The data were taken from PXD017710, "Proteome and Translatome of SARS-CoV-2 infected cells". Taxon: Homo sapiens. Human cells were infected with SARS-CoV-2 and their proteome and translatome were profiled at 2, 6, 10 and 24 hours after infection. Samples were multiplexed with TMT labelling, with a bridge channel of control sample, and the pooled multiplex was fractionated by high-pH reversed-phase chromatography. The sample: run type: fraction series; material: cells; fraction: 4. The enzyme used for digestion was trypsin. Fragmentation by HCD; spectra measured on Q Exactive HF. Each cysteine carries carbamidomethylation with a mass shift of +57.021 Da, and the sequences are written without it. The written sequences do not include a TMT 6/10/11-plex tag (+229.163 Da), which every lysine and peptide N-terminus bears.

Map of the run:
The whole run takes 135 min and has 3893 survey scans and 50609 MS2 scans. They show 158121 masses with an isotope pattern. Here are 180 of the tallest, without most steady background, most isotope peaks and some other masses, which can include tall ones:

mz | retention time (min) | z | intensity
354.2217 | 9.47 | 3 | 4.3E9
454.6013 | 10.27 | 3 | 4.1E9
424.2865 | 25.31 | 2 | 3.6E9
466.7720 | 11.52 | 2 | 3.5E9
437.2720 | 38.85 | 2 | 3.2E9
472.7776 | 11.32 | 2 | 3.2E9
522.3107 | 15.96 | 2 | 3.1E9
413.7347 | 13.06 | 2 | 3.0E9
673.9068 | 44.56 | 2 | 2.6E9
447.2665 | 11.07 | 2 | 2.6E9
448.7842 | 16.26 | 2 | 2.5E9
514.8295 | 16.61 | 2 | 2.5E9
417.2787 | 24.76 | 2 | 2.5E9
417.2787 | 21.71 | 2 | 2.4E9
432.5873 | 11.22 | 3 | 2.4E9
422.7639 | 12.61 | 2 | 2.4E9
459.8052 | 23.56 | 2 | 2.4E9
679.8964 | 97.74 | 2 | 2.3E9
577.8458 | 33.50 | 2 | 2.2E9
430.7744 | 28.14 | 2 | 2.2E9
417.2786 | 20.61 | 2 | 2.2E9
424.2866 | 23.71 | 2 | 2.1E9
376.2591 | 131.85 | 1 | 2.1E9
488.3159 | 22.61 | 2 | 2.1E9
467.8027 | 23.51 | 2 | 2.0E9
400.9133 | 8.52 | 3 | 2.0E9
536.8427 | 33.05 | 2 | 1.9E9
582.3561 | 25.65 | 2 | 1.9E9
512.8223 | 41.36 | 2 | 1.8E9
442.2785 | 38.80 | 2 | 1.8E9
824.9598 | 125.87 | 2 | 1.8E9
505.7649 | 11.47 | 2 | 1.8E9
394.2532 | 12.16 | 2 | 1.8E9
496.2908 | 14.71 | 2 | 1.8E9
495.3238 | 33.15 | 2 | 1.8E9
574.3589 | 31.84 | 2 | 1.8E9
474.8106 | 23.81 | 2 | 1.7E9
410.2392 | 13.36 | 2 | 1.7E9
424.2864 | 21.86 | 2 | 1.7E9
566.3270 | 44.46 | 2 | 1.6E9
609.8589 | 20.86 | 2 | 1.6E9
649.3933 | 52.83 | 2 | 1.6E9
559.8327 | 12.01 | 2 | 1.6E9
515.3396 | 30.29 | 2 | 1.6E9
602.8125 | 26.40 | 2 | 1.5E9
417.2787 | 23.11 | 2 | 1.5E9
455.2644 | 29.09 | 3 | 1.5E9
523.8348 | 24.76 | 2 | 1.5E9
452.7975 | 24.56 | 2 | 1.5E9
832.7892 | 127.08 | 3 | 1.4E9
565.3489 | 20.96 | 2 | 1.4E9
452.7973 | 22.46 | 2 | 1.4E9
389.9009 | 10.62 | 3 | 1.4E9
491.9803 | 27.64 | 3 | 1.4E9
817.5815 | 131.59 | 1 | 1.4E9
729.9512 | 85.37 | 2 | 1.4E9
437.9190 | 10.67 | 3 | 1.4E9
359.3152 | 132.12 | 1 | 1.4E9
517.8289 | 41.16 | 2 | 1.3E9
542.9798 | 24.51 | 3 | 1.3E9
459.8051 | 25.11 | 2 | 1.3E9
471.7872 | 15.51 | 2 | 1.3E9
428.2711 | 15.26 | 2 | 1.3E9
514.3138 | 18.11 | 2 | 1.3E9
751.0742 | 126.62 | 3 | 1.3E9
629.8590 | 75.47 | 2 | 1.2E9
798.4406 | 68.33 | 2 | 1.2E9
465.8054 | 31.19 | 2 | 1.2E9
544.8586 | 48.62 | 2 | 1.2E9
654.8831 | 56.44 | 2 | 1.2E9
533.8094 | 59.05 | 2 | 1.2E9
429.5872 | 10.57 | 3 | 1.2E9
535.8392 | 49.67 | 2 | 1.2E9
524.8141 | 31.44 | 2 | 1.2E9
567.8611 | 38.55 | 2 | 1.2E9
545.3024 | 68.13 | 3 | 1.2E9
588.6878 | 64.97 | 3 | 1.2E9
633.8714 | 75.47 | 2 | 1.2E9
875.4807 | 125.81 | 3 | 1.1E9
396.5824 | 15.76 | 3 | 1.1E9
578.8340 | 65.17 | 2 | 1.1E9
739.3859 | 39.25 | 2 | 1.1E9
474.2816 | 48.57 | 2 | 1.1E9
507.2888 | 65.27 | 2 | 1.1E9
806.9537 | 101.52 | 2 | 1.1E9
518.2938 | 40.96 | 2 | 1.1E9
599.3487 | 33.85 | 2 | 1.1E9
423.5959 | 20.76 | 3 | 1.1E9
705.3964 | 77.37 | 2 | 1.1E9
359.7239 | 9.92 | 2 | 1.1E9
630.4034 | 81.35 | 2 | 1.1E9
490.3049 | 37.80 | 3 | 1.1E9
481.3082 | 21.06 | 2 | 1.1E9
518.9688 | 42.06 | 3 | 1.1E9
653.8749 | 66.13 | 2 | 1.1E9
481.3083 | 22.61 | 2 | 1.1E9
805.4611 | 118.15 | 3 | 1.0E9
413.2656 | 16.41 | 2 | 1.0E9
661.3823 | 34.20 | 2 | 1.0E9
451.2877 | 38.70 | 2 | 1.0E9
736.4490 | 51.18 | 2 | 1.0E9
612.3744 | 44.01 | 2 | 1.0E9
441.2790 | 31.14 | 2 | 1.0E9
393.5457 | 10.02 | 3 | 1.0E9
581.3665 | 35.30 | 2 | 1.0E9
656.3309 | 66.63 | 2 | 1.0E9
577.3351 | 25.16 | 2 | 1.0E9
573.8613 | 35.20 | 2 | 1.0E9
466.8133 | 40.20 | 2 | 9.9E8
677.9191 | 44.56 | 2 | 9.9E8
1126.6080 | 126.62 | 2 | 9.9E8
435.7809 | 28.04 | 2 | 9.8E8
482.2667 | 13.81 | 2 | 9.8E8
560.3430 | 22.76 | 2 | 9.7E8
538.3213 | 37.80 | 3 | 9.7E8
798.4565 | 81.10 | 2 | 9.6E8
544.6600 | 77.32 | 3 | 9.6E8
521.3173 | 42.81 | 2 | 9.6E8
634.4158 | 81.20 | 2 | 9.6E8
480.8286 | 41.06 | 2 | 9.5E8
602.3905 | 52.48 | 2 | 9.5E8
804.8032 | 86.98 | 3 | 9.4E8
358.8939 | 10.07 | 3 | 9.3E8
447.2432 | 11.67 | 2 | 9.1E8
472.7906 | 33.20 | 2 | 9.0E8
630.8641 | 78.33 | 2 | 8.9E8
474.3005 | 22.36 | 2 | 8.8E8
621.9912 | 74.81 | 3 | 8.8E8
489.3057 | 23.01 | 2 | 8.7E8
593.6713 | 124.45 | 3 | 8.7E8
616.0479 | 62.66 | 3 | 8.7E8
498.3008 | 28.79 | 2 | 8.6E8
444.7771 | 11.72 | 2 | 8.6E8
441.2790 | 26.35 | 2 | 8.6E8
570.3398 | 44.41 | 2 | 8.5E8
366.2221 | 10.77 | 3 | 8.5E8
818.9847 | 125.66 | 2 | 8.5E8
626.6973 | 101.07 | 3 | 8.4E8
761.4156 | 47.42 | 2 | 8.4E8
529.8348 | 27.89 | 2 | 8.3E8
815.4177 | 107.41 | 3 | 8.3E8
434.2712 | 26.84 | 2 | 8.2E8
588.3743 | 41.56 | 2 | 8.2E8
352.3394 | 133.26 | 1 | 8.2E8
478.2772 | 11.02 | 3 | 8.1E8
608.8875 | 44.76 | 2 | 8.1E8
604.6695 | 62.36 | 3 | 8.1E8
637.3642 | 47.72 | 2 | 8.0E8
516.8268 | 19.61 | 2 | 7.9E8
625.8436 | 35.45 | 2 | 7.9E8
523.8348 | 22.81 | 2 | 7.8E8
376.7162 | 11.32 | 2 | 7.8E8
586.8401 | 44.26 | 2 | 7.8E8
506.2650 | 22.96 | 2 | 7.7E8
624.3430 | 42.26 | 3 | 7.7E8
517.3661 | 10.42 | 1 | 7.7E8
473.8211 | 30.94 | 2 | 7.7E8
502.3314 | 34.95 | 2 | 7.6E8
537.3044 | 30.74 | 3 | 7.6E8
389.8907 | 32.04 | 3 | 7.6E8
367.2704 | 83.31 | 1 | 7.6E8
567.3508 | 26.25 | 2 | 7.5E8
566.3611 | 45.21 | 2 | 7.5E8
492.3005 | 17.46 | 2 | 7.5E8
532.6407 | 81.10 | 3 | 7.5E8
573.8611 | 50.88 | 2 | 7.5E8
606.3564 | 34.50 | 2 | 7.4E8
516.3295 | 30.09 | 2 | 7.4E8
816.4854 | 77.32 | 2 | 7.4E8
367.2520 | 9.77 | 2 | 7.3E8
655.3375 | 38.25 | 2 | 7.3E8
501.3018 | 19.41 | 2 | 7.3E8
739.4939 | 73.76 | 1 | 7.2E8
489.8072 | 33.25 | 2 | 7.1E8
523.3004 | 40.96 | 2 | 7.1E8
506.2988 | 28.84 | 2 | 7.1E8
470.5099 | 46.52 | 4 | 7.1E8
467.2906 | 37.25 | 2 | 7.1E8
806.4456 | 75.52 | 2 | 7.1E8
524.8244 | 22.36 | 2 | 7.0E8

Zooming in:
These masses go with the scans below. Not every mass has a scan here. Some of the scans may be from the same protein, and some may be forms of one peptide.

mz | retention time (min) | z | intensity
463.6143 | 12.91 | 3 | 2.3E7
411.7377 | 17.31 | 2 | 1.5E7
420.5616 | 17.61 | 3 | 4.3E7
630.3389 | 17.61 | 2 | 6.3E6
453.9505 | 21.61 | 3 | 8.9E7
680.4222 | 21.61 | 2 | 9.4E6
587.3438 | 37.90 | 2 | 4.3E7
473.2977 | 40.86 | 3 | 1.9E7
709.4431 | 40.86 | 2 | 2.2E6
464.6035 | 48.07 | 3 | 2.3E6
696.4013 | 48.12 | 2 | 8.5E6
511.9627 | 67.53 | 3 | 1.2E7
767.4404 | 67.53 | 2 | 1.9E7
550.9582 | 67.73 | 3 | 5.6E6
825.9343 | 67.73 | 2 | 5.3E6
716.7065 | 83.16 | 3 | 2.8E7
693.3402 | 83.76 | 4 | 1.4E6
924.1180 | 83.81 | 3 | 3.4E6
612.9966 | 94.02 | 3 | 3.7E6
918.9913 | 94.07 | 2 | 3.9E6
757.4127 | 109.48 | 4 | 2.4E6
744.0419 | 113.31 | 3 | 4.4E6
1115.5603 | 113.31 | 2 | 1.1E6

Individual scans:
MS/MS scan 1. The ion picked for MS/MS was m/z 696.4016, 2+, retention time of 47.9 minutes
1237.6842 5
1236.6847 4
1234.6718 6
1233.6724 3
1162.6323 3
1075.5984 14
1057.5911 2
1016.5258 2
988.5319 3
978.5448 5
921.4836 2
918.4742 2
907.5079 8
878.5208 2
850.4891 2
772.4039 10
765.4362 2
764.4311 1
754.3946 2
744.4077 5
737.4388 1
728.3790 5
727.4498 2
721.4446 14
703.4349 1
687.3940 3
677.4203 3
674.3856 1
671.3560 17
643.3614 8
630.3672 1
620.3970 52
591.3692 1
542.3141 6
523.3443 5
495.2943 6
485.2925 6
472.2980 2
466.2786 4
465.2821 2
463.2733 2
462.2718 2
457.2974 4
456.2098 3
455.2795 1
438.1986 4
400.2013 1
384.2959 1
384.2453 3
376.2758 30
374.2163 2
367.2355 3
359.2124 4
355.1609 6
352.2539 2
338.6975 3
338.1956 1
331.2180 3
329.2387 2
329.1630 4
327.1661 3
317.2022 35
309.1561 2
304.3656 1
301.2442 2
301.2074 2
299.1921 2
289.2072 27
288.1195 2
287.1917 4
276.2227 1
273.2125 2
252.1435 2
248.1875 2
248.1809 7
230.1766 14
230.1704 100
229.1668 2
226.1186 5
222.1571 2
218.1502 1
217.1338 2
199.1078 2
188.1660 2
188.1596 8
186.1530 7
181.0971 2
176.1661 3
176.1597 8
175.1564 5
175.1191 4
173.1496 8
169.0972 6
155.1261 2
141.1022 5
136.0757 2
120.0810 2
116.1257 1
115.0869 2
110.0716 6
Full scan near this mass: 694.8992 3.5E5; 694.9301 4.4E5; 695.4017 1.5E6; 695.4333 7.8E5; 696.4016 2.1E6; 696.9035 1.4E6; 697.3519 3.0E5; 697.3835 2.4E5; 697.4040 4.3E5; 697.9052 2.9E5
Proposed sequence: SPAGETPFK
ID confidence: 99%
Source protein: Protein O-glucosyltransferase 3 (POGLUT3, Q7Z4H8)
Explained peaks: 120.0810 imm F; 141.1022 int(PA-CO); 169.0972 int(PA); 181.0971 int(TP-H2O); 199.1078 int(TP); 226.1186 int(PAG); 230.1704 intact tag; 288.1195 int(GET); 289.2072 a1; 317.2022 b1; 355.1609 int(PAGE); 376.2758 y1; 456.2098 int(PAGET); 457.2974 a3; 485.2925 b3; 523.3443 y2; 542.3141 b4; 620.3970 y3; 643.3614 a5; 671.3560 b5; 687.3940 p-H2O++; 703.4349 y4-H2O; 721.4446 y4; 744.4077 a6; 754.3946 b6-H2O; 772.4039 b6; 850.4891 y5; 907.5079 y6; 978.5448 y7; 988.5319 a8; 1016.5258 b8; 1057.5911 y8-H2O; 1075.5984 y8

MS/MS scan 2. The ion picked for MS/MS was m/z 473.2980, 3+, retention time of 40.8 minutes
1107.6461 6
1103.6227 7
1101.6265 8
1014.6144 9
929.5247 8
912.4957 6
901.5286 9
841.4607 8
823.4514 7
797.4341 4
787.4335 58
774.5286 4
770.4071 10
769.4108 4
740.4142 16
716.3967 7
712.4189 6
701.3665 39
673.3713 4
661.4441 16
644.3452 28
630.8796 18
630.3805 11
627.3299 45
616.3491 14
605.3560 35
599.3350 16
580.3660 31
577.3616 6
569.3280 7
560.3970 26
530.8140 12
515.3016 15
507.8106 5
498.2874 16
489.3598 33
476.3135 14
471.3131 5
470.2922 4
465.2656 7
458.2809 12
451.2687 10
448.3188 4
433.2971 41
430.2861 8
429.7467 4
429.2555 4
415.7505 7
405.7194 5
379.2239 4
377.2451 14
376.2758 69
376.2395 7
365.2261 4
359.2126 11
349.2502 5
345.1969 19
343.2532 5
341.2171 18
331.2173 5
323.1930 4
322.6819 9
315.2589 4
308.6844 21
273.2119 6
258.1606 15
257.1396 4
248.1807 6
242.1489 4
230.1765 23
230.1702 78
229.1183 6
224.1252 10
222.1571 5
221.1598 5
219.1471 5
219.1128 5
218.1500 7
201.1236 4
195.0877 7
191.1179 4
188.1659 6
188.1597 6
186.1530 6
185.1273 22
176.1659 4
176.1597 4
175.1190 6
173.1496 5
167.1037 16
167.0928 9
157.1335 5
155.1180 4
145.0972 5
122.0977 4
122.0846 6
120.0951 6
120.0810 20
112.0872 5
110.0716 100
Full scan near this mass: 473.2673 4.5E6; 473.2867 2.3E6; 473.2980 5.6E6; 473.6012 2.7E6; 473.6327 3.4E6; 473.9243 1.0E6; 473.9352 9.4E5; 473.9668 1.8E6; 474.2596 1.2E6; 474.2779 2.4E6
Proposed sequence: ERELTALK
ID confidence: 99%
Source protein: Cingulin (CGN, Q9P2M7) (or a close relative)
Explained peaks: 112.0872 imm R-NH3; 230.1702 intact tag; 258.1606 b2++; 322.6819 b3++; 331.2173 a1; 359.2126 b1; 376.2758 y1; 379.2239 b4++; 429.7467 b5++; 465.2656 b6++; 489.3598 y2; 498.2874 b2-NH3; 560.3970 y3; 627.3299 b3-NH3; 661.4441 y4; 740.4142 b4-NH3; 774.5286 y5; 841.4607 b5-NH3; 901.5286 a6; 912.4957 b6-NH3; 929.5247 b6

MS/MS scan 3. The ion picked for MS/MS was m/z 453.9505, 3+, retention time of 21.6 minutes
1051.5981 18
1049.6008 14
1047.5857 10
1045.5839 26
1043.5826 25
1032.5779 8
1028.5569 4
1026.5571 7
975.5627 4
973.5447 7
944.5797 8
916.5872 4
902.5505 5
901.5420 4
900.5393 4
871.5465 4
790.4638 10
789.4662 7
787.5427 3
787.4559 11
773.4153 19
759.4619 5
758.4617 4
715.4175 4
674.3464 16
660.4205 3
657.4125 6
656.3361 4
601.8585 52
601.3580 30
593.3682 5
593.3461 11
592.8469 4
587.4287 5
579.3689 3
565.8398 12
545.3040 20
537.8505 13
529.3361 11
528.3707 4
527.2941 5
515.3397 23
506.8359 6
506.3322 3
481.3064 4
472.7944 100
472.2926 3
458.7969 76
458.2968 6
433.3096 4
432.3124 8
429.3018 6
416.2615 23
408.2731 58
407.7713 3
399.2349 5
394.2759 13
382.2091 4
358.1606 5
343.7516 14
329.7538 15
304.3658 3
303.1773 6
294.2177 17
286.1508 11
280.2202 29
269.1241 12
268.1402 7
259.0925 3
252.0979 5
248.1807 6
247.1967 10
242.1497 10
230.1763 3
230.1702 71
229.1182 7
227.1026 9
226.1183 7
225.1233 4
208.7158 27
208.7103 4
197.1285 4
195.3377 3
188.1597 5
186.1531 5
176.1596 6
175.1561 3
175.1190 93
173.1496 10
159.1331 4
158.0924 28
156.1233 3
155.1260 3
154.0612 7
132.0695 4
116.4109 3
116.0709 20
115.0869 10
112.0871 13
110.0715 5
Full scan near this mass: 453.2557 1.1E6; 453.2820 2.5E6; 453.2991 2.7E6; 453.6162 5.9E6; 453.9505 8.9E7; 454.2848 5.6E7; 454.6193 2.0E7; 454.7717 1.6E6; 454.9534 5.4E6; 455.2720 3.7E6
Proposed sequence: KVEELQR
ID confidence: 99%
Source protein: Cingulin (CGN, Q9P2M7) (or a close relative)
Explained peaks: 112.0871 imm R-NH3; 158.0924 y1-NH3; 175.1190 y1; 230.1702 intact tag; 286.1508 y2-NH3; 294.2177 b1++; 303.1773 y2; 343.7516 b2++; 358.1606 int(VEE); 399.2349 y3-NH3; 408.2731 b3++; 416.2615 y3; 472.7944 b4++; 527.2941 y4-H2O; 529.3361 b5++; 545.3040 y4; 587.4287 b1; 593.3682 b6++; 656.3361 y5-H2O; 674.3464 y5; 773.4153 y6; 787.5427 a3; 916.5872 a4; 944.5797 b4

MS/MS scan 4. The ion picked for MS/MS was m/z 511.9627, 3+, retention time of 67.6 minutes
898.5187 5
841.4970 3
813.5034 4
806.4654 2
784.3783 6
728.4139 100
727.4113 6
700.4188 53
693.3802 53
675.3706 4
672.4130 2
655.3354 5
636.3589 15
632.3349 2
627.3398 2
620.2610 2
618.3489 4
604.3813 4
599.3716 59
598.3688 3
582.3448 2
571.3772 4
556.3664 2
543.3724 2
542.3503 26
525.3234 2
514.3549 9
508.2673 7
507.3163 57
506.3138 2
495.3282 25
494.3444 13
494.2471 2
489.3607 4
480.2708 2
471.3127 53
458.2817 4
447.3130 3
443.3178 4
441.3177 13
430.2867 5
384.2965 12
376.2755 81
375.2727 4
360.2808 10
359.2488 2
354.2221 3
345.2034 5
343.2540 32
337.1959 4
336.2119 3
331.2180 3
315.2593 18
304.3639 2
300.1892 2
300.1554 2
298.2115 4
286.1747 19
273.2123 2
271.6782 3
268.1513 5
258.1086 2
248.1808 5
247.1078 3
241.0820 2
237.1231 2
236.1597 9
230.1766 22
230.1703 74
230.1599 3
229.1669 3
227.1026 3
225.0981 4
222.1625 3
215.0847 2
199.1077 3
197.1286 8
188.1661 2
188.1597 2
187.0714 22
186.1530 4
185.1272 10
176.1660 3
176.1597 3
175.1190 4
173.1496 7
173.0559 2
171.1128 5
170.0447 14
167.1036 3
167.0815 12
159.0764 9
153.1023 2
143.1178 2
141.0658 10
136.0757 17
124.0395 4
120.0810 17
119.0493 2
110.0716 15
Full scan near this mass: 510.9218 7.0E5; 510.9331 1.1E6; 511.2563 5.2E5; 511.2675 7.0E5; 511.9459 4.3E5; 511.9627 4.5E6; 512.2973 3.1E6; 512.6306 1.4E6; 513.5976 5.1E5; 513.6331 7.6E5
Proposed sequence: IQAGEIGEMK
ID confidence: 99%
Source protein: Y-box-binding protein 3 (YBX3, P16989)
Explained peaks: 143.1178 int(IG-CO); 159.0764 int(GE-CO); 171.1128 int(IG); 187.0714 int(GE); 230.1703 intact tag; 258.1086 int(AGE); 300.1554 int(GEI); 315.2593 a1; 343.2540 b1; 359.2488 y1-NH3; 376.2755 y1; 443.3178 a2; 471.3127 b2; 507.3163 y2; 514.3549 a3; 525.3234 b3-NH3; 542.3503 b3; 571.3772 a4; 582.3448 b4-NH3; 599.3716 b4; 618.3489 y3-H2O; 636.3589 y3; 675.3706 y4-H2O; 693.3802 y4; 700.4188 a5; 728.4139 b5; 806.4654 y5; 813.5034 a6; 841.4970 b6; 898.5187 b7

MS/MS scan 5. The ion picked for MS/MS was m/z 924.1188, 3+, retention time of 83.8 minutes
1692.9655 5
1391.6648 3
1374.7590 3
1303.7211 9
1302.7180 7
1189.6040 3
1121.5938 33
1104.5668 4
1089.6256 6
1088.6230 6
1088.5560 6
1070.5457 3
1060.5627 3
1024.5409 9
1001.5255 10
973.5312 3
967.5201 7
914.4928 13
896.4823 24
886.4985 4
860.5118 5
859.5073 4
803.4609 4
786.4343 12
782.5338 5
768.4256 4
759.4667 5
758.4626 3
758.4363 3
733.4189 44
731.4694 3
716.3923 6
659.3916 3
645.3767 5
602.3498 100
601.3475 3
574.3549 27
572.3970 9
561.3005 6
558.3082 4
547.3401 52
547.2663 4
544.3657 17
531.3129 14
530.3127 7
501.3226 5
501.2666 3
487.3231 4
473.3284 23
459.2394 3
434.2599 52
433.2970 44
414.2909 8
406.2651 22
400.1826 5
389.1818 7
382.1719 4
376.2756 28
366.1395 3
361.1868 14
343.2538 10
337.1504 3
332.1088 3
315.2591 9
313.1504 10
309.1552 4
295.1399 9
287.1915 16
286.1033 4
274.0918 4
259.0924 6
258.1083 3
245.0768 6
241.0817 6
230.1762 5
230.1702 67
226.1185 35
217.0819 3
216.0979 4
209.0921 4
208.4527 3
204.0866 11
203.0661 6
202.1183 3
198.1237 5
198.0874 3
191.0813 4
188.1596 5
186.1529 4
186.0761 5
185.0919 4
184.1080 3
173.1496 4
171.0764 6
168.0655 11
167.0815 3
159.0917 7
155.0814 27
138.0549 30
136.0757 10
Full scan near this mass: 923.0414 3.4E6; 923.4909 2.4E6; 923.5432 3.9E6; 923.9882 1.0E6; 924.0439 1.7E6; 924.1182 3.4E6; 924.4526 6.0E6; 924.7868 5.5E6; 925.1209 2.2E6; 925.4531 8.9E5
Proposed sequence: GFPAPSQSSTSDEEPGAYWNGK
ID confidence: 99%
Source protein: Cingulin (CGN, Q9P2M7)
Explained peaks: 136.0757 imm Y; 155.0814 int(PG); 159.0917 imm W; 167.0815 int(PS-H2O); 185.0919 int(PS); 198.0874 int(SQ-H2O); 203.0661 int(SD); 216.0979 int(SQ); 217.0819 int(DE-CO); 226.1185 int(PGA); 230.1702 intact tag; 241.0817 int(EE-H2O); 245.0768 int(DE); 259.0924 int(EE); 287.1915 b1; 295.1399 int(PSQ-H2O); 313.1504 int(PSQ); 332.1088 int(SDE); 376.2756 y1; 389.1818 int(PGAY); 400.1826 int(PSQS); 406.2651 a2; 433.2970 y2; 434.2599 b2; 530.3127 y3-NH3; 531.3129 b3; 547.3401 y3; 561.3005 y8++; 574.3549 a4; 602.3498 b4; 716.3923 y4-NH3; 733.4189 y4; 758.4363 a6; 768.4256 b6-H2O; 786.4343 b6; 886.4985 a7; 896.4823 y5; 914.4928 b7; 967.5201 y6; 973.5312 a8; 1001.5255 b8; 1024.5409 y7; 1060.5627 a9; 1070.5457 b9-H2O; 1088.5560 b9; 1104.5668 y8-NH3; 1121.5938 y8; 1189.6040 b10; 1391.6648 b12

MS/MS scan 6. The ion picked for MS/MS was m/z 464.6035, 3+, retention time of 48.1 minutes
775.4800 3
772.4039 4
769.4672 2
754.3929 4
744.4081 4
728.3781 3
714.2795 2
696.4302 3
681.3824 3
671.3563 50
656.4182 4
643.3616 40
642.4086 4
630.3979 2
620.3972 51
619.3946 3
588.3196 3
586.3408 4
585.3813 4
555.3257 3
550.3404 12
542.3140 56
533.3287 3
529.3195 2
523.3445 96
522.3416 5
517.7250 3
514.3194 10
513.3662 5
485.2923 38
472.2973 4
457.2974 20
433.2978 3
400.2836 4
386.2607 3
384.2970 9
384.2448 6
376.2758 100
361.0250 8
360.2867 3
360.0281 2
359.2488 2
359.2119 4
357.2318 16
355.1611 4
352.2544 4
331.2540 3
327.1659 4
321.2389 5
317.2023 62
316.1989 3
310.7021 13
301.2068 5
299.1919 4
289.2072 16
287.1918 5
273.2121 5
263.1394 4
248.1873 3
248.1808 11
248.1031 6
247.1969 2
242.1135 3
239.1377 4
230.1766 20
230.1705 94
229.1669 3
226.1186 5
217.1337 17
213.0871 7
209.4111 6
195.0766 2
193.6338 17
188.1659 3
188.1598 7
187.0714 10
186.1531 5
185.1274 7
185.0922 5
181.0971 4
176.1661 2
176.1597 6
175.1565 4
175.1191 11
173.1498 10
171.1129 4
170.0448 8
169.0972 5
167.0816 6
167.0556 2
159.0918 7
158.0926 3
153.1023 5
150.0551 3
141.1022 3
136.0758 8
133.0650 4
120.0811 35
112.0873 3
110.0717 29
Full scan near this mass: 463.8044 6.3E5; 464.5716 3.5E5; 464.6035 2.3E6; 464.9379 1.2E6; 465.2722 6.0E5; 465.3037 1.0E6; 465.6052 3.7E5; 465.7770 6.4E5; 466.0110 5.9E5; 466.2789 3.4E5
The same neutral mass as scan 1, at another charge and at about the same time. Recurring here: that scan's b1, b3, b4, b5, b6, y1, y2 and y3.
Proposed sequence: SPAGETPFK
ID confidence: 99%
Source protein: Protein O-glucosyltransferase 3 (POGLUT3, Q7Z4H8)
Explained peaks: 120.0811 imm F; 141.1022 int(PA-CO); 169.0972 int(PA); 187.0714 int(GE); 226.1186 int(PAG); 230.1705 intact tag; 289.2072 a1; 310.7021 y3++; 317.2023 b1; 355.1611 int(PAGE); 359.2488 y1-NH3; 376.2758 y1; 386.2607 a2; 457.2974 a3; 485.2923 b3; 514.3194 a4; 523.3445 y2; 542.3140 b4; 620.3972 y3; 643.3616 a5; 671.3563 b5; 744.4081 a6; 754.3929 b6-H2O; 772.4039 b6

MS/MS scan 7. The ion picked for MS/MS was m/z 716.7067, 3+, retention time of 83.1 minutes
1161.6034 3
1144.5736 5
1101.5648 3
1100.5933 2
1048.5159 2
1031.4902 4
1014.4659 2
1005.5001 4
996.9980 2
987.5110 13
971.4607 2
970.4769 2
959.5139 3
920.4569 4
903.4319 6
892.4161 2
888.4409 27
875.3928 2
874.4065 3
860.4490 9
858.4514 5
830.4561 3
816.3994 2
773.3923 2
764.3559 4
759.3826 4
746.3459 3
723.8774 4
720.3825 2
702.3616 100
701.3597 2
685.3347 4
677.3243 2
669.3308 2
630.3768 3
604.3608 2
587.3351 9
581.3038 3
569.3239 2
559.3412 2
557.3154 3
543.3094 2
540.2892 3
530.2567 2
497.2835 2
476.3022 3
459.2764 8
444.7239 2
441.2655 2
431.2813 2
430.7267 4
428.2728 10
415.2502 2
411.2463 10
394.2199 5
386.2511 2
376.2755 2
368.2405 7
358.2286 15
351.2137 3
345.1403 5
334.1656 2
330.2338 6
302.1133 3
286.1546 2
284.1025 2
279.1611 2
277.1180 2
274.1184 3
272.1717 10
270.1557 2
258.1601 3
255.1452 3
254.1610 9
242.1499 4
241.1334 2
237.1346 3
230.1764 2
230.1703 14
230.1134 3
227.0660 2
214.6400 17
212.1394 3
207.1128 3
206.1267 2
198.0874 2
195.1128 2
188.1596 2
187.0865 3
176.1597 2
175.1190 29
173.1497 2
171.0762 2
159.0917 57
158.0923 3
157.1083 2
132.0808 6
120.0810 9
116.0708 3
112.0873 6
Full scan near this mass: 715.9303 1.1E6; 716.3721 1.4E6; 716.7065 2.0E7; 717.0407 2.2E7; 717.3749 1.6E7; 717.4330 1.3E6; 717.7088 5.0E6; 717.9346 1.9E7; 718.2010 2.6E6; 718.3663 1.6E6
Proposed sequence: QTQDWVLQSFEEPRR
ID confidence: 99%
Source protein: Cingulin (CGN, Q9P2M7)
Explained peaks: 112.0873 imm R-NH3; 120.0810 imm F; 157.1083 y1-H2O; 158.0923 y1-NH3; 159.0917 imm W; 175.1190 y1; 206.1267 y3-NH3++; 214.6400 y3++; 230.1134 int(TQ); 230.1703 intact tag; 242.1499 int(LQ); 254.1610 int(PR); 258.1601 int(WV-CO); 270.1557 y4-H2O++; 274.1184 int(DW-CO); 277.1180 int(FE); 279.1611 y4++; 286.1546 int(WV); 302.1133 int(DW); 330.2338 a1; 345.1403 int(TQD); 358.2286 b1; 411.2463 y3-NH3; 428.2728 y3; 431.2813 a2; 441.2655 b2-H2O; 459.2764 b2; 540.2892 y4-NH3; 557.3154 y4; 559.3412 a3; 569.3239 b3-H2O; 581.3038 y9++; 587.3351 b3; 669.3308 y5-NH3; 685.3347 b4-NH3; 702.3616 b4; 723.8774 y11++; 816.3994 y6-NH3; 860.4490 a5; 888.4409 b5; 903.4319 y7-NH3; 920.4569 y7; 959.5139 a6; 970.4769 b6-NH3; 987.5110 b6; 1031.4902 y8-NH3; 1048.5159 y8; 1100.5933 b7; 1144.5736 y9-NH3; 1161.6034 y9

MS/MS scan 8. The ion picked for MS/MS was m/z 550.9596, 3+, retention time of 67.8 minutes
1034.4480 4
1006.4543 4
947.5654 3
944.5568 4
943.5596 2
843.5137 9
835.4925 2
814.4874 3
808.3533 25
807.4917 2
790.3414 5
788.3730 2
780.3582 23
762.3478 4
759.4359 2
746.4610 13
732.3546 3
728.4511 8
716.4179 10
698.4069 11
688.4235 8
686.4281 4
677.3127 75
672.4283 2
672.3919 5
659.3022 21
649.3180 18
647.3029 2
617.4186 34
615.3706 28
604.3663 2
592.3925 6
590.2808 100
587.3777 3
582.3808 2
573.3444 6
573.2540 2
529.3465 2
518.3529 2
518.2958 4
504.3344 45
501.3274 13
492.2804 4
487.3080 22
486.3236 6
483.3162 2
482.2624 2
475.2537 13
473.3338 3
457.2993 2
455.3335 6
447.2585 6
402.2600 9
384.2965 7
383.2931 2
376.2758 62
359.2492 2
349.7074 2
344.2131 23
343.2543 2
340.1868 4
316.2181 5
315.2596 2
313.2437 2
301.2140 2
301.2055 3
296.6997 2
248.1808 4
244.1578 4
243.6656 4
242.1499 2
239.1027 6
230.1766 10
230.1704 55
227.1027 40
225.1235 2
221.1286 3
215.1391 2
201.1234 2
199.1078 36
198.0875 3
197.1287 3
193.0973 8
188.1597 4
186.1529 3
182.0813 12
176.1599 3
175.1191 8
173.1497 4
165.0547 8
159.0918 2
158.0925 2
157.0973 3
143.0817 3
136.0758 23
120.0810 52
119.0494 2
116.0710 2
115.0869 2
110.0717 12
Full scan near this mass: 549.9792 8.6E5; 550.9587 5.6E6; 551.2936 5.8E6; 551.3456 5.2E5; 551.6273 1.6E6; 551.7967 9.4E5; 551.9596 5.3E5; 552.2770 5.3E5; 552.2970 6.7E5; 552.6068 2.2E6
Proposed sequence: NMDSMPELQK
ID confidence: 99%
Source protein: Regulator of nonsense transcripts 1 (UPF1, Q92900)
Explained peaks: 199.1078 int(PE-CO); 227.1027 int(PE); 230.1704 intact tag; 242.1499 int(LQ); 244.1578 y2-NH3++; 316.2181 a1; 340.1868 int(PEL); 344.2131 b1; 359.2492 y1-NH3; 376.2758 y1; 447.2585 a2; 475.2537 b2; 486.3236 y2-H2O; 487.3080 y2-NH3; 504.3344 y2; 573.2540 b3-NH3; 590.2808 b3; 617.4186 y3; 649.3180 a4; 659.3022 b4-H2O; 677.3127 b4; 728.4511 y4-H2O; 746.4610 y4; 780.3582 a5; 790.3414 b5-H2O; 808.3533 b5; 843.5137 y5; 1006.4543 a7; 1034.4480 b7

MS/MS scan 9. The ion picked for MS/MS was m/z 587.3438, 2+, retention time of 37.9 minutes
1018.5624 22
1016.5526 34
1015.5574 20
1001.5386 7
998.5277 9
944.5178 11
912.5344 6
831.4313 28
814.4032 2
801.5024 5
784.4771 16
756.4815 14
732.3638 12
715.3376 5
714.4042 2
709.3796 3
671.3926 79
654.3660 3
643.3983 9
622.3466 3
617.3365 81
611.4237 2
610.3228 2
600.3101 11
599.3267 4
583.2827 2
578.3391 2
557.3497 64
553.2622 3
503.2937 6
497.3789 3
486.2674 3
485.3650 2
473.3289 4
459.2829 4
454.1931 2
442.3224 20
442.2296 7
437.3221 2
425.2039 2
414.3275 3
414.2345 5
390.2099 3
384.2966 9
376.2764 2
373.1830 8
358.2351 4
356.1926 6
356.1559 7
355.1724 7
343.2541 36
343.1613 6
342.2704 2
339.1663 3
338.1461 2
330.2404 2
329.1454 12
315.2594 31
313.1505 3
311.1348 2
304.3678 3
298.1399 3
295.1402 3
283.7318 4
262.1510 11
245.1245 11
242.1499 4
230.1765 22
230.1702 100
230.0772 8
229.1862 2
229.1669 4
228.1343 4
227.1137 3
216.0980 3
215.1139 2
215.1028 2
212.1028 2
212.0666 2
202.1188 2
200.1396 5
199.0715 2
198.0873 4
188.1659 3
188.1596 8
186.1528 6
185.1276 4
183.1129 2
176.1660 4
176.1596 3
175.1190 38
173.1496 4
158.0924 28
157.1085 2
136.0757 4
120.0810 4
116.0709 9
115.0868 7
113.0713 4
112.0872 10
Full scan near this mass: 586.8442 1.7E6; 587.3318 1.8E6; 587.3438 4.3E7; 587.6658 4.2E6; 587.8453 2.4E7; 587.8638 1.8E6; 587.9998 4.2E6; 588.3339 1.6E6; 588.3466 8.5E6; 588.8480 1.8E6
Proposed sequence: IVDNLQSR
ID confidence: 99%
Source protein: Phosphopantothenate--cysteine ligase (PPCS, Q9HAB8)
Explained peaks: 112.0872 imm R-NH3; 157.1085 y1-H2O; 158.0924 y1-NH3; 175.1190 y1; 198.0873 int(QS-H2O); 200.1396 int(NL-CO); 215.1028 int(VD); 216.0980 int(QS); 228.1343 int(NL); 230.0772 int(DN); 230.1702 intact tag; 242.1499 int(LQ); 245.1245 y2-NH3; 262.1510 y2; 315.2594 a1; 329.1454 int(VDN); 343.1613 int(DNL); 343.2541 b1; 356.1926 int(NLQ); 373.1830 y3-NH3; 390.2099 y3; 414.3275 a2; 442.2296 int(VDNL); 442.3224 b2; 486.2674 y4-NH3; 503.2937 y4; 557.3497 b3; 578.3391 p-H2O++; 599.3267 y5-H2O; 600.3101 y5-NH3; 617.3365 y5; 643.3983 a4; 654.3660 b4-NH3; 671.3926 b4; 715.3376 y6-NH3; 732.3638 y6; 756.4815 a5; 784.4771 b5; 814.4032 y7-NH3; 831.4313 y7; 912.5344 b6

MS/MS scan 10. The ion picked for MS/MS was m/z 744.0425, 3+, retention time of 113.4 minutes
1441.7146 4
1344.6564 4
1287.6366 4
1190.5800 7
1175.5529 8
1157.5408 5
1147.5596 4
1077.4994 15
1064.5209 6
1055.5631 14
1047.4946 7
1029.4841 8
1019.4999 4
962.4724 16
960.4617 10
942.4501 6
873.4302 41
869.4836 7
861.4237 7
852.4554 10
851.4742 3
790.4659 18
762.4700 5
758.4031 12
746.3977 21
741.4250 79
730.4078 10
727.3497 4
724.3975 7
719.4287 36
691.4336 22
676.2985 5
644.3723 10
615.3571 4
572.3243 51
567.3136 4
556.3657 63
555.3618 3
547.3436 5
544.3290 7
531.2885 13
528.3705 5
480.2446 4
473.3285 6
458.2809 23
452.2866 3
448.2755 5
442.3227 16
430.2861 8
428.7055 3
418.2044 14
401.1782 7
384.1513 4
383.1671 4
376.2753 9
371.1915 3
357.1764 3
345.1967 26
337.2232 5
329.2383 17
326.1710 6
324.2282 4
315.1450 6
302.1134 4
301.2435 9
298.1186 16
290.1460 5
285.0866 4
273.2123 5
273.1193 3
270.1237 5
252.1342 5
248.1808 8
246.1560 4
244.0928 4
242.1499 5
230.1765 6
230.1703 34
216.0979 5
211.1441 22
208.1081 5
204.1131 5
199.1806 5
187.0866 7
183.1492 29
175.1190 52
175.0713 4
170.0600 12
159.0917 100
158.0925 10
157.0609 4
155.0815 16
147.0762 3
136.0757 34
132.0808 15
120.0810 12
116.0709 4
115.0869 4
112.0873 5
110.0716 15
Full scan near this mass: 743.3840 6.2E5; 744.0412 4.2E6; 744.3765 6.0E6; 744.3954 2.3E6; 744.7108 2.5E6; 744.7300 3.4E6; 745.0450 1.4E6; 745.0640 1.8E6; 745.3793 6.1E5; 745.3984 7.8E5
Proposed sequence: DINWDSSQWQPLIQDR
ID confidence: 99%
Source protein: Regulator of nonsense transcripts 1 (UPF1, Q92900)
Explained peaks: 112.0873 imm R-NH3; 147.0762 int(SS-CO); 157.0609 int(SS-H2O); 158.0925 y1-NH3; 159.0917 imm W; 175.0713 int(SS); 175.1190 y1; 183.1492 int(PL-CO); 211.1441 int(PL); 216.0979 int(SQ); 230.1703 intact tag; 242.1499 int(IQ); 244.0928 int(QD); 273.1193 y2-NH3; 290.1460 y2; 302.1134 int(WD); 315.1450 int(QW); 324.2282 int(PLI); 345.1967 b1; 357.1764 int(IQD); 401.1782 y3-NH3; 418.2044 y3; 430.2861 a2; 452.2866 int(QPLI); 458.2809 b2; 531.2885 y4; 544.3290 a3; 567.3136 int(PLIQD); 572.3243 b3; 644.3723 y5; 724.3975 y6-NH3; 730.4078 a4; 741.4250 y6; 758.4031 b4; 851.4742 y7-H2O; 852.4554 y7-NH3; 869.4836 y7; 873.4302 b5; 942.4501 b6-H2O; 960.4617 b6; 1019.4999 a7; 1029.4841 b7-H2O; 1047.4946 b7; 1055.5631 y8; 1147.5596 a8; 1157.5408 b8-H2O; 1175.5529 b8
Looks chimeric with: VLNYAPGPLDTDMQQLAR (3+, m/z 744.40): 246.1560 y2; 442.3227 b2; 556.3657 b3; 615.3571 y5; 719.4287 b4; 746.3977 y6; 790.4659 b5; 861.4237 y7; 962.4724 y8; 1077.4994 y9; 1190.5800 y10; 1287.6366 y11; 1344.6564 y12; 1441.7146 y13

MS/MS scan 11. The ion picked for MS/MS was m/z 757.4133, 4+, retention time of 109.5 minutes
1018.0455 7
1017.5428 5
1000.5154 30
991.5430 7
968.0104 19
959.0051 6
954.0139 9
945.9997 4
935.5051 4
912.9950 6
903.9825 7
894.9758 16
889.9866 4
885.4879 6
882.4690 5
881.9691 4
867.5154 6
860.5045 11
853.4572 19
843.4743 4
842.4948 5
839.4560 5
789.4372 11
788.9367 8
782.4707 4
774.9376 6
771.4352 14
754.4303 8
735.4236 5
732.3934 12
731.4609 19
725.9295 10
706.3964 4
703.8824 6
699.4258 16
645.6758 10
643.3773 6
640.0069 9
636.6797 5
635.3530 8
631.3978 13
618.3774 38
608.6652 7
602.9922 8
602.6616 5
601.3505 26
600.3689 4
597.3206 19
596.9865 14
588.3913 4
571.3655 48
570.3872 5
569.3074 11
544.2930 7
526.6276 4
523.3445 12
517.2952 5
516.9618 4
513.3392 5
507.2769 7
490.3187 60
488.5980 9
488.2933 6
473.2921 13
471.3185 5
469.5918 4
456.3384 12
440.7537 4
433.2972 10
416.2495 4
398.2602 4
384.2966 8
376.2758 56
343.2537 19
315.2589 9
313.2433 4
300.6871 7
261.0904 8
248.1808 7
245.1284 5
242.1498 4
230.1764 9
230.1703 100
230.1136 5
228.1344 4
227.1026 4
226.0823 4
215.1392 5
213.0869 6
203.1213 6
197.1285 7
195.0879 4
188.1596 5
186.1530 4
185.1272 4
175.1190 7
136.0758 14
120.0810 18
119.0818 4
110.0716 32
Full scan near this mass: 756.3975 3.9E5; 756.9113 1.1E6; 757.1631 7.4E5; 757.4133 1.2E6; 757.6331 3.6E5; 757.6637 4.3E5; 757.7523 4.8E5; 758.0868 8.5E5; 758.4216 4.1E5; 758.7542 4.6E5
Proposed sequence: LLDQGEDLRHGLETQVMELQNK selected as M+2
ID confidence: 99%
Source protein: Cingulin (CGN, Q9P2M7)
Explained peaks: 110.0716 imm H; 195.0879 int(HG); 228.1344 int(QV); 230.1136 int(TQ); 230.1703 intact tag; 242.1498 int(LQ); 261.0904 int(ME); 315.2589 a1; 343.2537 b1; 376.2758 y1; 456.3384 b2; 469.5918 b10+++; 473.2921 y2-NH3; 488.5980 b11+++; 490.3187 y2; 569.3074 b13+++; 571.3655 b3; 600.3689 y3-H2O; 601.3505 y3-NH3; 602.9922 b14+++; 618.3774 y3; 635.3530 b9++; 645.6758 b15+++; 699.4258 b4; 703.8824 b10++; 731.4609 y4; 732.3934 b11++; 788.9367 b12++; 789.4372 b12++ isotope; 842.4948 y5-H2O; 843.4743 y5-NH3; 853.4572 b13++; 860.5045 y5; 885.4879 b6; 894.9758 b14-H2O++; 903.9825 b14++; 959.0051 b15-H2O++; 968.0104 b15++; 991.5430 y6; 1000.5154 b7; 1017.5428 b16++; 1018.0455 b16++ isotope

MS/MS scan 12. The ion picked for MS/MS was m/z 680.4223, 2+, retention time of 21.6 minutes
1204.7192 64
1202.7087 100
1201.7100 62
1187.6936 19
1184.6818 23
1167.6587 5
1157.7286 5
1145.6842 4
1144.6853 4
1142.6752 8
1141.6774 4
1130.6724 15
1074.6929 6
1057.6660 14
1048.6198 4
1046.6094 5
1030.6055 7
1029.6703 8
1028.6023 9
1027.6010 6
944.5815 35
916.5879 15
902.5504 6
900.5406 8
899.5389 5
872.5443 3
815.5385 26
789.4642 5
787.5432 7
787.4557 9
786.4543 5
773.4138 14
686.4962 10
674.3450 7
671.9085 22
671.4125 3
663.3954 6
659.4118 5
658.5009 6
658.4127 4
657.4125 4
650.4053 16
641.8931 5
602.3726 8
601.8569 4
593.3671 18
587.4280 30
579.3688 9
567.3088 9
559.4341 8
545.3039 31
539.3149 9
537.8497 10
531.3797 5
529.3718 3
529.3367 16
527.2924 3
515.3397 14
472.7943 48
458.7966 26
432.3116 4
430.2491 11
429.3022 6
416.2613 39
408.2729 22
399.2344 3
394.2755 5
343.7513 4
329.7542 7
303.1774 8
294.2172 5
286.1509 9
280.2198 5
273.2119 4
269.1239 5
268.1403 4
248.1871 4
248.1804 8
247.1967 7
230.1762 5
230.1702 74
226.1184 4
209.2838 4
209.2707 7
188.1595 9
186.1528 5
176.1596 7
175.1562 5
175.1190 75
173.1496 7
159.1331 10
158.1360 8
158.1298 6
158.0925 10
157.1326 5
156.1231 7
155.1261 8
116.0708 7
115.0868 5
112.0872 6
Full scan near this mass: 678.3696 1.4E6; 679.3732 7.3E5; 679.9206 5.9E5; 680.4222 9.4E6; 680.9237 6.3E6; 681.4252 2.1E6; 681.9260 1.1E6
Same neutral mass as scan 3, in a different charge state and at about the same time. Shared peaks include scan 3's b5++, b6++, y1, y2, y3, y4, y5 and y6.
Proposed sequence: KVEELQR
ID confidence: 99%
Source protein: Cingulin (CGN, Q9P2M7) (or a close relative)
Explained peaks: 112.0872 imm R-NH3; 158.0925 y1-NH3; 175.1190 y1; 230.1702 intact tag; 286.1509 y2-NH3; 303.1774 y2; 399.2344 y3-NH3; 416.2613 y3; 472.7943 b4++; 527.2924 y4-H2O; 529.3367 b5++; 545.3039 y4; 559.4341 a1; 587.4280 b1; 593.3671 b6++; 658.5009 a2; 671.4125 p-H2O++; 671.9085 p-NH3++; 674.3450 y5; 686.4962 b2; 773.4138 y6; 787.5432 a3; 815.5385 b3; 916.5879 a4; 944.5815 b4; 1029.6703 a5; 1057.6660 b5

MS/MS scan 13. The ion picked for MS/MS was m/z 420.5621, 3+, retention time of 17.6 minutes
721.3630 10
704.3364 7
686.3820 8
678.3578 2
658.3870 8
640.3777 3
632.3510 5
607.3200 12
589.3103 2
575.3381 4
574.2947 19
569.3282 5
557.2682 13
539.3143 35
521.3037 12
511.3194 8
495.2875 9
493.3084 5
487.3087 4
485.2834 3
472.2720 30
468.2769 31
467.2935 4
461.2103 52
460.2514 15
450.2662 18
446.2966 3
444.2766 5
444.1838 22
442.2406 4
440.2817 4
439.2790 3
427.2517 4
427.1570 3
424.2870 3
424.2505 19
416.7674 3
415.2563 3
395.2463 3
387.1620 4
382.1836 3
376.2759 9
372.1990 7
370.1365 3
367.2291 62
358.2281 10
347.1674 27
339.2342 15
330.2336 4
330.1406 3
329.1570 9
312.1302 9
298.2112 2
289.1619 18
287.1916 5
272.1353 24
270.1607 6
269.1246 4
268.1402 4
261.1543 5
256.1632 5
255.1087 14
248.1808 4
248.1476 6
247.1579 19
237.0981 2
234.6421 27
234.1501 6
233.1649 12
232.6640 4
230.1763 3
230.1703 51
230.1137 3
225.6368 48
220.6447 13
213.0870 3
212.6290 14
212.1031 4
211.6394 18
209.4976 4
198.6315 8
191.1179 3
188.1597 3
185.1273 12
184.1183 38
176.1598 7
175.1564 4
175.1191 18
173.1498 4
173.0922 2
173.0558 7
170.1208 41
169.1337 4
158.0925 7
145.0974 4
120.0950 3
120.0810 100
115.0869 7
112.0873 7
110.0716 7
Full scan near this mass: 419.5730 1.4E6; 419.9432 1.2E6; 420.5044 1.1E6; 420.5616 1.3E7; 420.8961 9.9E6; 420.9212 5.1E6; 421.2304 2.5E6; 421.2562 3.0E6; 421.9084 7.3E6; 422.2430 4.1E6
Proposed sequence: HTAFIGDRN
ID confidence: 99%
Source protein: Phosphopantothenate--cysteine ligase (PPCS, Q9HAB8)
Explained peaks: 110.0716 imm H; 112.0873 imm R-NH3; 120.0810 imm F; 145.0974 int(TA-CO); 173.0558 int(GD); 173.0922 int(TA); 184.1183 b1++; 225.6368 b2-H2O++; 230.1703 intact tag; 234.6421 b2++; 261.1543 b3-H2O++; 270.1607 b3++; 272.1353 y2-NH3; 289.1619 y2; 329.1570 int(GDR); 339.2342 a1; 367.2291 b1; 387.1620 y3-NH3; 440.2817 a2; 442.2406 int(IGDR); 444.1838 y4-NH3; 450.2662 b2-H2O; 461.2103 y4; 468.2769 b2; 511.3194 a3; 521.3037 b3-H2O; 539.3143 b3; 557.2682 y5-NH3; 574.2947 y5; 658.3870 a4; 686.3820 b4; 704.3364 y6-NH3; 721.3630 y6

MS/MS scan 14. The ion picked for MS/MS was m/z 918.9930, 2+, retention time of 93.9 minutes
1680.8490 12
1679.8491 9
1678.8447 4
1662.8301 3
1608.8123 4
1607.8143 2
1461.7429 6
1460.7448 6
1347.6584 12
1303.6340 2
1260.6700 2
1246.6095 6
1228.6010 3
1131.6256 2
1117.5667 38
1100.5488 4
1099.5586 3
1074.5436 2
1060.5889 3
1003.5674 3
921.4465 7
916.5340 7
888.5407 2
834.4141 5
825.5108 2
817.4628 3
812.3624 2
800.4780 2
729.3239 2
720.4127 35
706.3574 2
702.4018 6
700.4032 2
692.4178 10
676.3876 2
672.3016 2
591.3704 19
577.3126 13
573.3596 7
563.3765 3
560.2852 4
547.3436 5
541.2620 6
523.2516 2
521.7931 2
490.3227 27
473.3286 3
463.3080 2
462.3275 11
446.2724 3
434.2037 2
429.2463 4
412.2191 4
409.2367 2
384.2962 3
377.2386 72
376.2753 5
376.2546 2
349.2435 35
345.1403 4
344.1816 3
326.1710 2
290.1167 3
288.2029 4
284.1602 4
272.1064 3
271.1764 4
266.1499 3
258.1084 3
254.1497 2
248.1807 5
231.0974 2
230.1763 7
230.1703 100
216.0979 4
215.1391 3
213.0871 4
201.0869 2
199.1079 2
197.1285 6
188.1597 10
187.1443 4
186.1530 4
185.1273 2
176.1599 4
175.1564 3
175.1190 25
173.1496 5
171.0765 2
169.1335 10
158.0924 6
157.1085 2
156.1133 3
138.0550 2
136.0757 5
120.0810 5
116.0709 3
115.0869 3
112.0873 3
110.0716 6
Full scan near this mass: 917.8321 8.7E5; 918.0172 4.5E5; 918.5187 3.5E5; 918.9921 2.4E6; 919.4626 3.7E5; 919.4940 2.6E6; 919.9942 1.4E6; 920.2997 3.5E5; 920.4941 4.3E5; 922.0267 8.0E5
Proposed sequence: FITEPVSGAEMGTLR
ID confidence: 99%
Source protein: Cingulin (CGN, Q9P2M7)
Explained peaks: 112.0873 imm R-NH3; 120.0810 imm F; 157.1085 y1-H2O; 158.0924 y1-NH3; 169.1335 int(PV-CO); 175.1190 y1; 187.1443 int(IT-CO); 197.1285 int(PV); 201.0869 int(AE); 213.0871 int(TE-H2O); 215.1391 int(IT); 216.0979 int(SGA); 230.1703 intact tag; 231.0974 int(TE); 258.1084 int(GAE); 266.1499 int(PVS-H2O); 271.1764 y2-NH3; 272.1064 int(MGT-H2O); 284.1602 int(PVS); 288.2029 y2; 290.1167 int(MGT); 326.1710 int(EPV); 344.1816 int(ITE); 345.1403 int(SGAE); 349.2435 a1; 377.2386 b1; 412.2191 int(PVSGA); 429.2463 y4-NH3; 446.2724 y4; 462.3275 a2; 490.3227 b2; 541.2620 int(PVSGAE); 560.2852 y5-NH3; 563.3765 a3; 573.3596 b3-H2O; 577.3126 y5; 591.3704 b3; 692.4178 a4; 702.4018 b4-H2O; 706.3574 y6; 720.4127 b4; 817.4628 b5; 834.4141 y8; 888.5407 a6; 916.5340 b6; 921.4465 y9; 1003.5674 b7; 1060.5889 b8; 1099.5586 y11-H2O; 1100.5488 y11-NH3; 1117.5667 y11; 1131.6256 b9; 1228.6010 y12-H2O; 1246.6095 y12; 1260.6700 b10; 1347.6584 y13; 1460.7448 y14; 1461.7429 y14 isotope

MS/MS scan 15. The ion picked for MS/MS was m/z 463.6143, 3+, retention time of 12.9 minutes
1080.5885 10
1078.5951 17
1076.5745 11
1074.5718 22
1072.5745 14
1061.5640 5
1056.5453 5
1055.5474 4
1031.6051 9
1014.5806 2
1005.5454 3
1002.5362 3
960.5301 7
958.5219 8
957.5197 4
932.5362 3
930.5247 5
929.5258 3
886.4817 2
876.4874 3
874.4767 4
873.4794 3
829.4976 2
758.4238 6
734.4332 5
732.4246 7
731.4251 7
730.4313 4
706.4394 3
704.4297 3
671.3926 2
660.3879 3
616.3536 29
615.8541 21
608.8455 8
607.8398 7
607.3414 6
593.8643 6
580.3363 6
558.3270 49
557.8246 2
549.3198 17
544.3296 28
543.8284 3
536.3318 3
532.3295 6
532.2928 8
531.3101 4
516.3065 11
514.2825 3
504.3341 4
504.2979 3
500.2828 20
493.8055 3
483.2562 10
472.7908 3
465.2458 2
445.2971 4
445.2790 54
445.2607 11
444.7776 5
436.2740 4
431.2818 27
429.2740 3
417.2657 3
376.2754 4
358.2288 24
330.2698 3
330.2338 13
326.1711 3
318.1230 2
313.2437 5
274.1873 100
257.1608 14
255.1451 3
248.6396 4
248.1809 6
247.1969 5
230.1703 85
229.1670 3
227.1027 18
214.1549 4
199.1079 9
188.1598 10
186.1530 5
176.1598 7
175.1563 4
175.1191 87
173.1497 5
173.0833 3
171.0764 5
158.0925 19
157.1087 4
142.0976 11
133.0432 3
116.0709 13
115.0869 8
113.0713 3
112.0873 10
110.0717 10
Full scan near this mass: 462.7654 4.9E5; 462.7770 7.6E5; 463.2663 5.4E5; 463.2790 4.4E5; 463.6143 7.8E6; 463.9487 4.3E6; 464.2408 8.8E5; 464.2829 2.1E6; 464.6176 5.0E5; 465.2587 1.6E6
Proposed sequence: QSSKPEVR
ID confidence: 99%
Source protein: Protein O-glucosyltransferase 3 (POGLUT3, Q7Z4H8)
Explained peaks: 112.0873 imm R-NH3; 157.1087 y1-H2O; 158.0925 y1-NH3; 175.1191 y1; 199.1079 int(PE-CO); 227.1027 int(PE); 230.1703 intact tag; 257.1608 y2-NH3; 274.1873 y2; 326.1711 int(PEV); 330.2338 a1; 358.2288 b1; 417.2657 a2; 429.2740 y5++; 436.2740 b4-H2O++; 445.2607 b2; 445.2790 b4++; 445.2971 int(SK); 472.7908 y6++; 483.2562 y4-NH3; 493.8055 b5++; 500.2828 y4; 504.2979 a3; 514.2825 b3-H2O; 516.3065 y7++; 532.2928 b3; 532.3295 int(SSK); 549.3198 b6-H2O++; 558.3270 b6++; 671.3926 int(SKPE); 1014.5806 y7-NH3; 1031.6051 y7

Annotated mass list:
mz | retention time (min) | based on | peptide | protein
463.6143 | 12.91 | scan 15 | QSSKPEVR | POGLUT3
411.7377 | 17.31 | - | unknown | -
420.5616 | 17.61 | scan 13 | HTAFIGDRN | PPCS
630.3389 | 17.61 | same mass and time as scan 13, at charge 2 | HTAFIGDRN | PPCS
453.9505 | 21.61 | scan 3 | KVEELQR | CGN (or a close relative)
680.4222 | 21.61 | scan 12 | KVEELQR | CGN (or a close relative)
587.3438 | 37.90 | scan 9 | IVDNLQSR | PPCS
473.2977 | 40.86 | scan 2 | ERELTALK | CGN (or a close relative)
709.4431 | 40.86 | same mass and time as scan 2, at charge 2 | ERELTALK | CGN (or a close relative)
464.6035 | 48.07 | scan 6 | SPAGETPFK | POGLUT3
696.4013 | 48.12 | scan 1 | SPAGETPFK | POGLUT3
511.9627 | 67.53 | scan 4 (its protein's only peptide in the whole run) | IQAGEIGEMK | YBX3 (rests on one peptide)
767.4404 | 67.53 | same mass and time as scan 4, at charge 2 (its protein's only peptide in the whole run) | IQAGEIGEMK | YBX3 (rests on one peptide)
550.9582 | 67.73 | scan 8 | NMDSMPELQK | UPF1
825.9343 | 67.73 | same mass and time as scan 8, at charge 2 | NMDSMPELQK | UPF1
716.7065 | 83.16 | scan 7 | QTQDWVLQSFEEPRR | CGN
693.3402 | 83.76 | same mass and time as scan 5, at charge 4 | GFPAPSQSSTSDEEPGAYWNGK | CGN
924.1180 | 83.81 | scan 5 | GFPAPSQSSTSDEEPGAYWNGK | CGN
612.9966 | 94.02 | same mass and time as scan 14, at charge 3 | FITEPVSGAEMGTLR | CGN
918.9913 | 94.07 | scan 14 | FITEPVSGAEMGTLR | CGN
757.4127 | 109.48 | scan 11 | LLDQGEDLRHGLETQVMELQNK selected as M+2 | CGN
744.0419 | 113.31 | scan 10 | DINWDSSQWQPLIQDR | UPF1
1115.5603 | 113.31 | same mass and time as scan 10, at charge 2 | DINWDSSQWQPLIQDR | UPF1

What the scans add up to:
- Scans 1, 6 and 15: 2 peptides of Protein O-glucosyltransferase 3 (POGLUT3, Q7Z4H8). These scans cover residues 65-73 and 472-479 of its 507 residues.
- Scans 2, 3, 5, 7, 11, 12 and 14: 6 peptides of Cingulin (CGN, Q9P2M7). These scans cover residues 22-36, 110-131, 268-282, 367-373, 430-451 and 494-501 of its 1203 residues. 2 of the peptides could also come from a close relative.
- Scans 8 and 10: 2 peptides of Regulator of nonsense transcripts 1 (UPF1, Q92900). These scans cover residues 221-236 and 578-587 of its 1129 residues.
- Scans 9 and 13: 2 peptides of Phosphopantothenate--cysteine ligase (PPCS, Q9HAB8). These scans cover residues 295-311 of its 311 residues.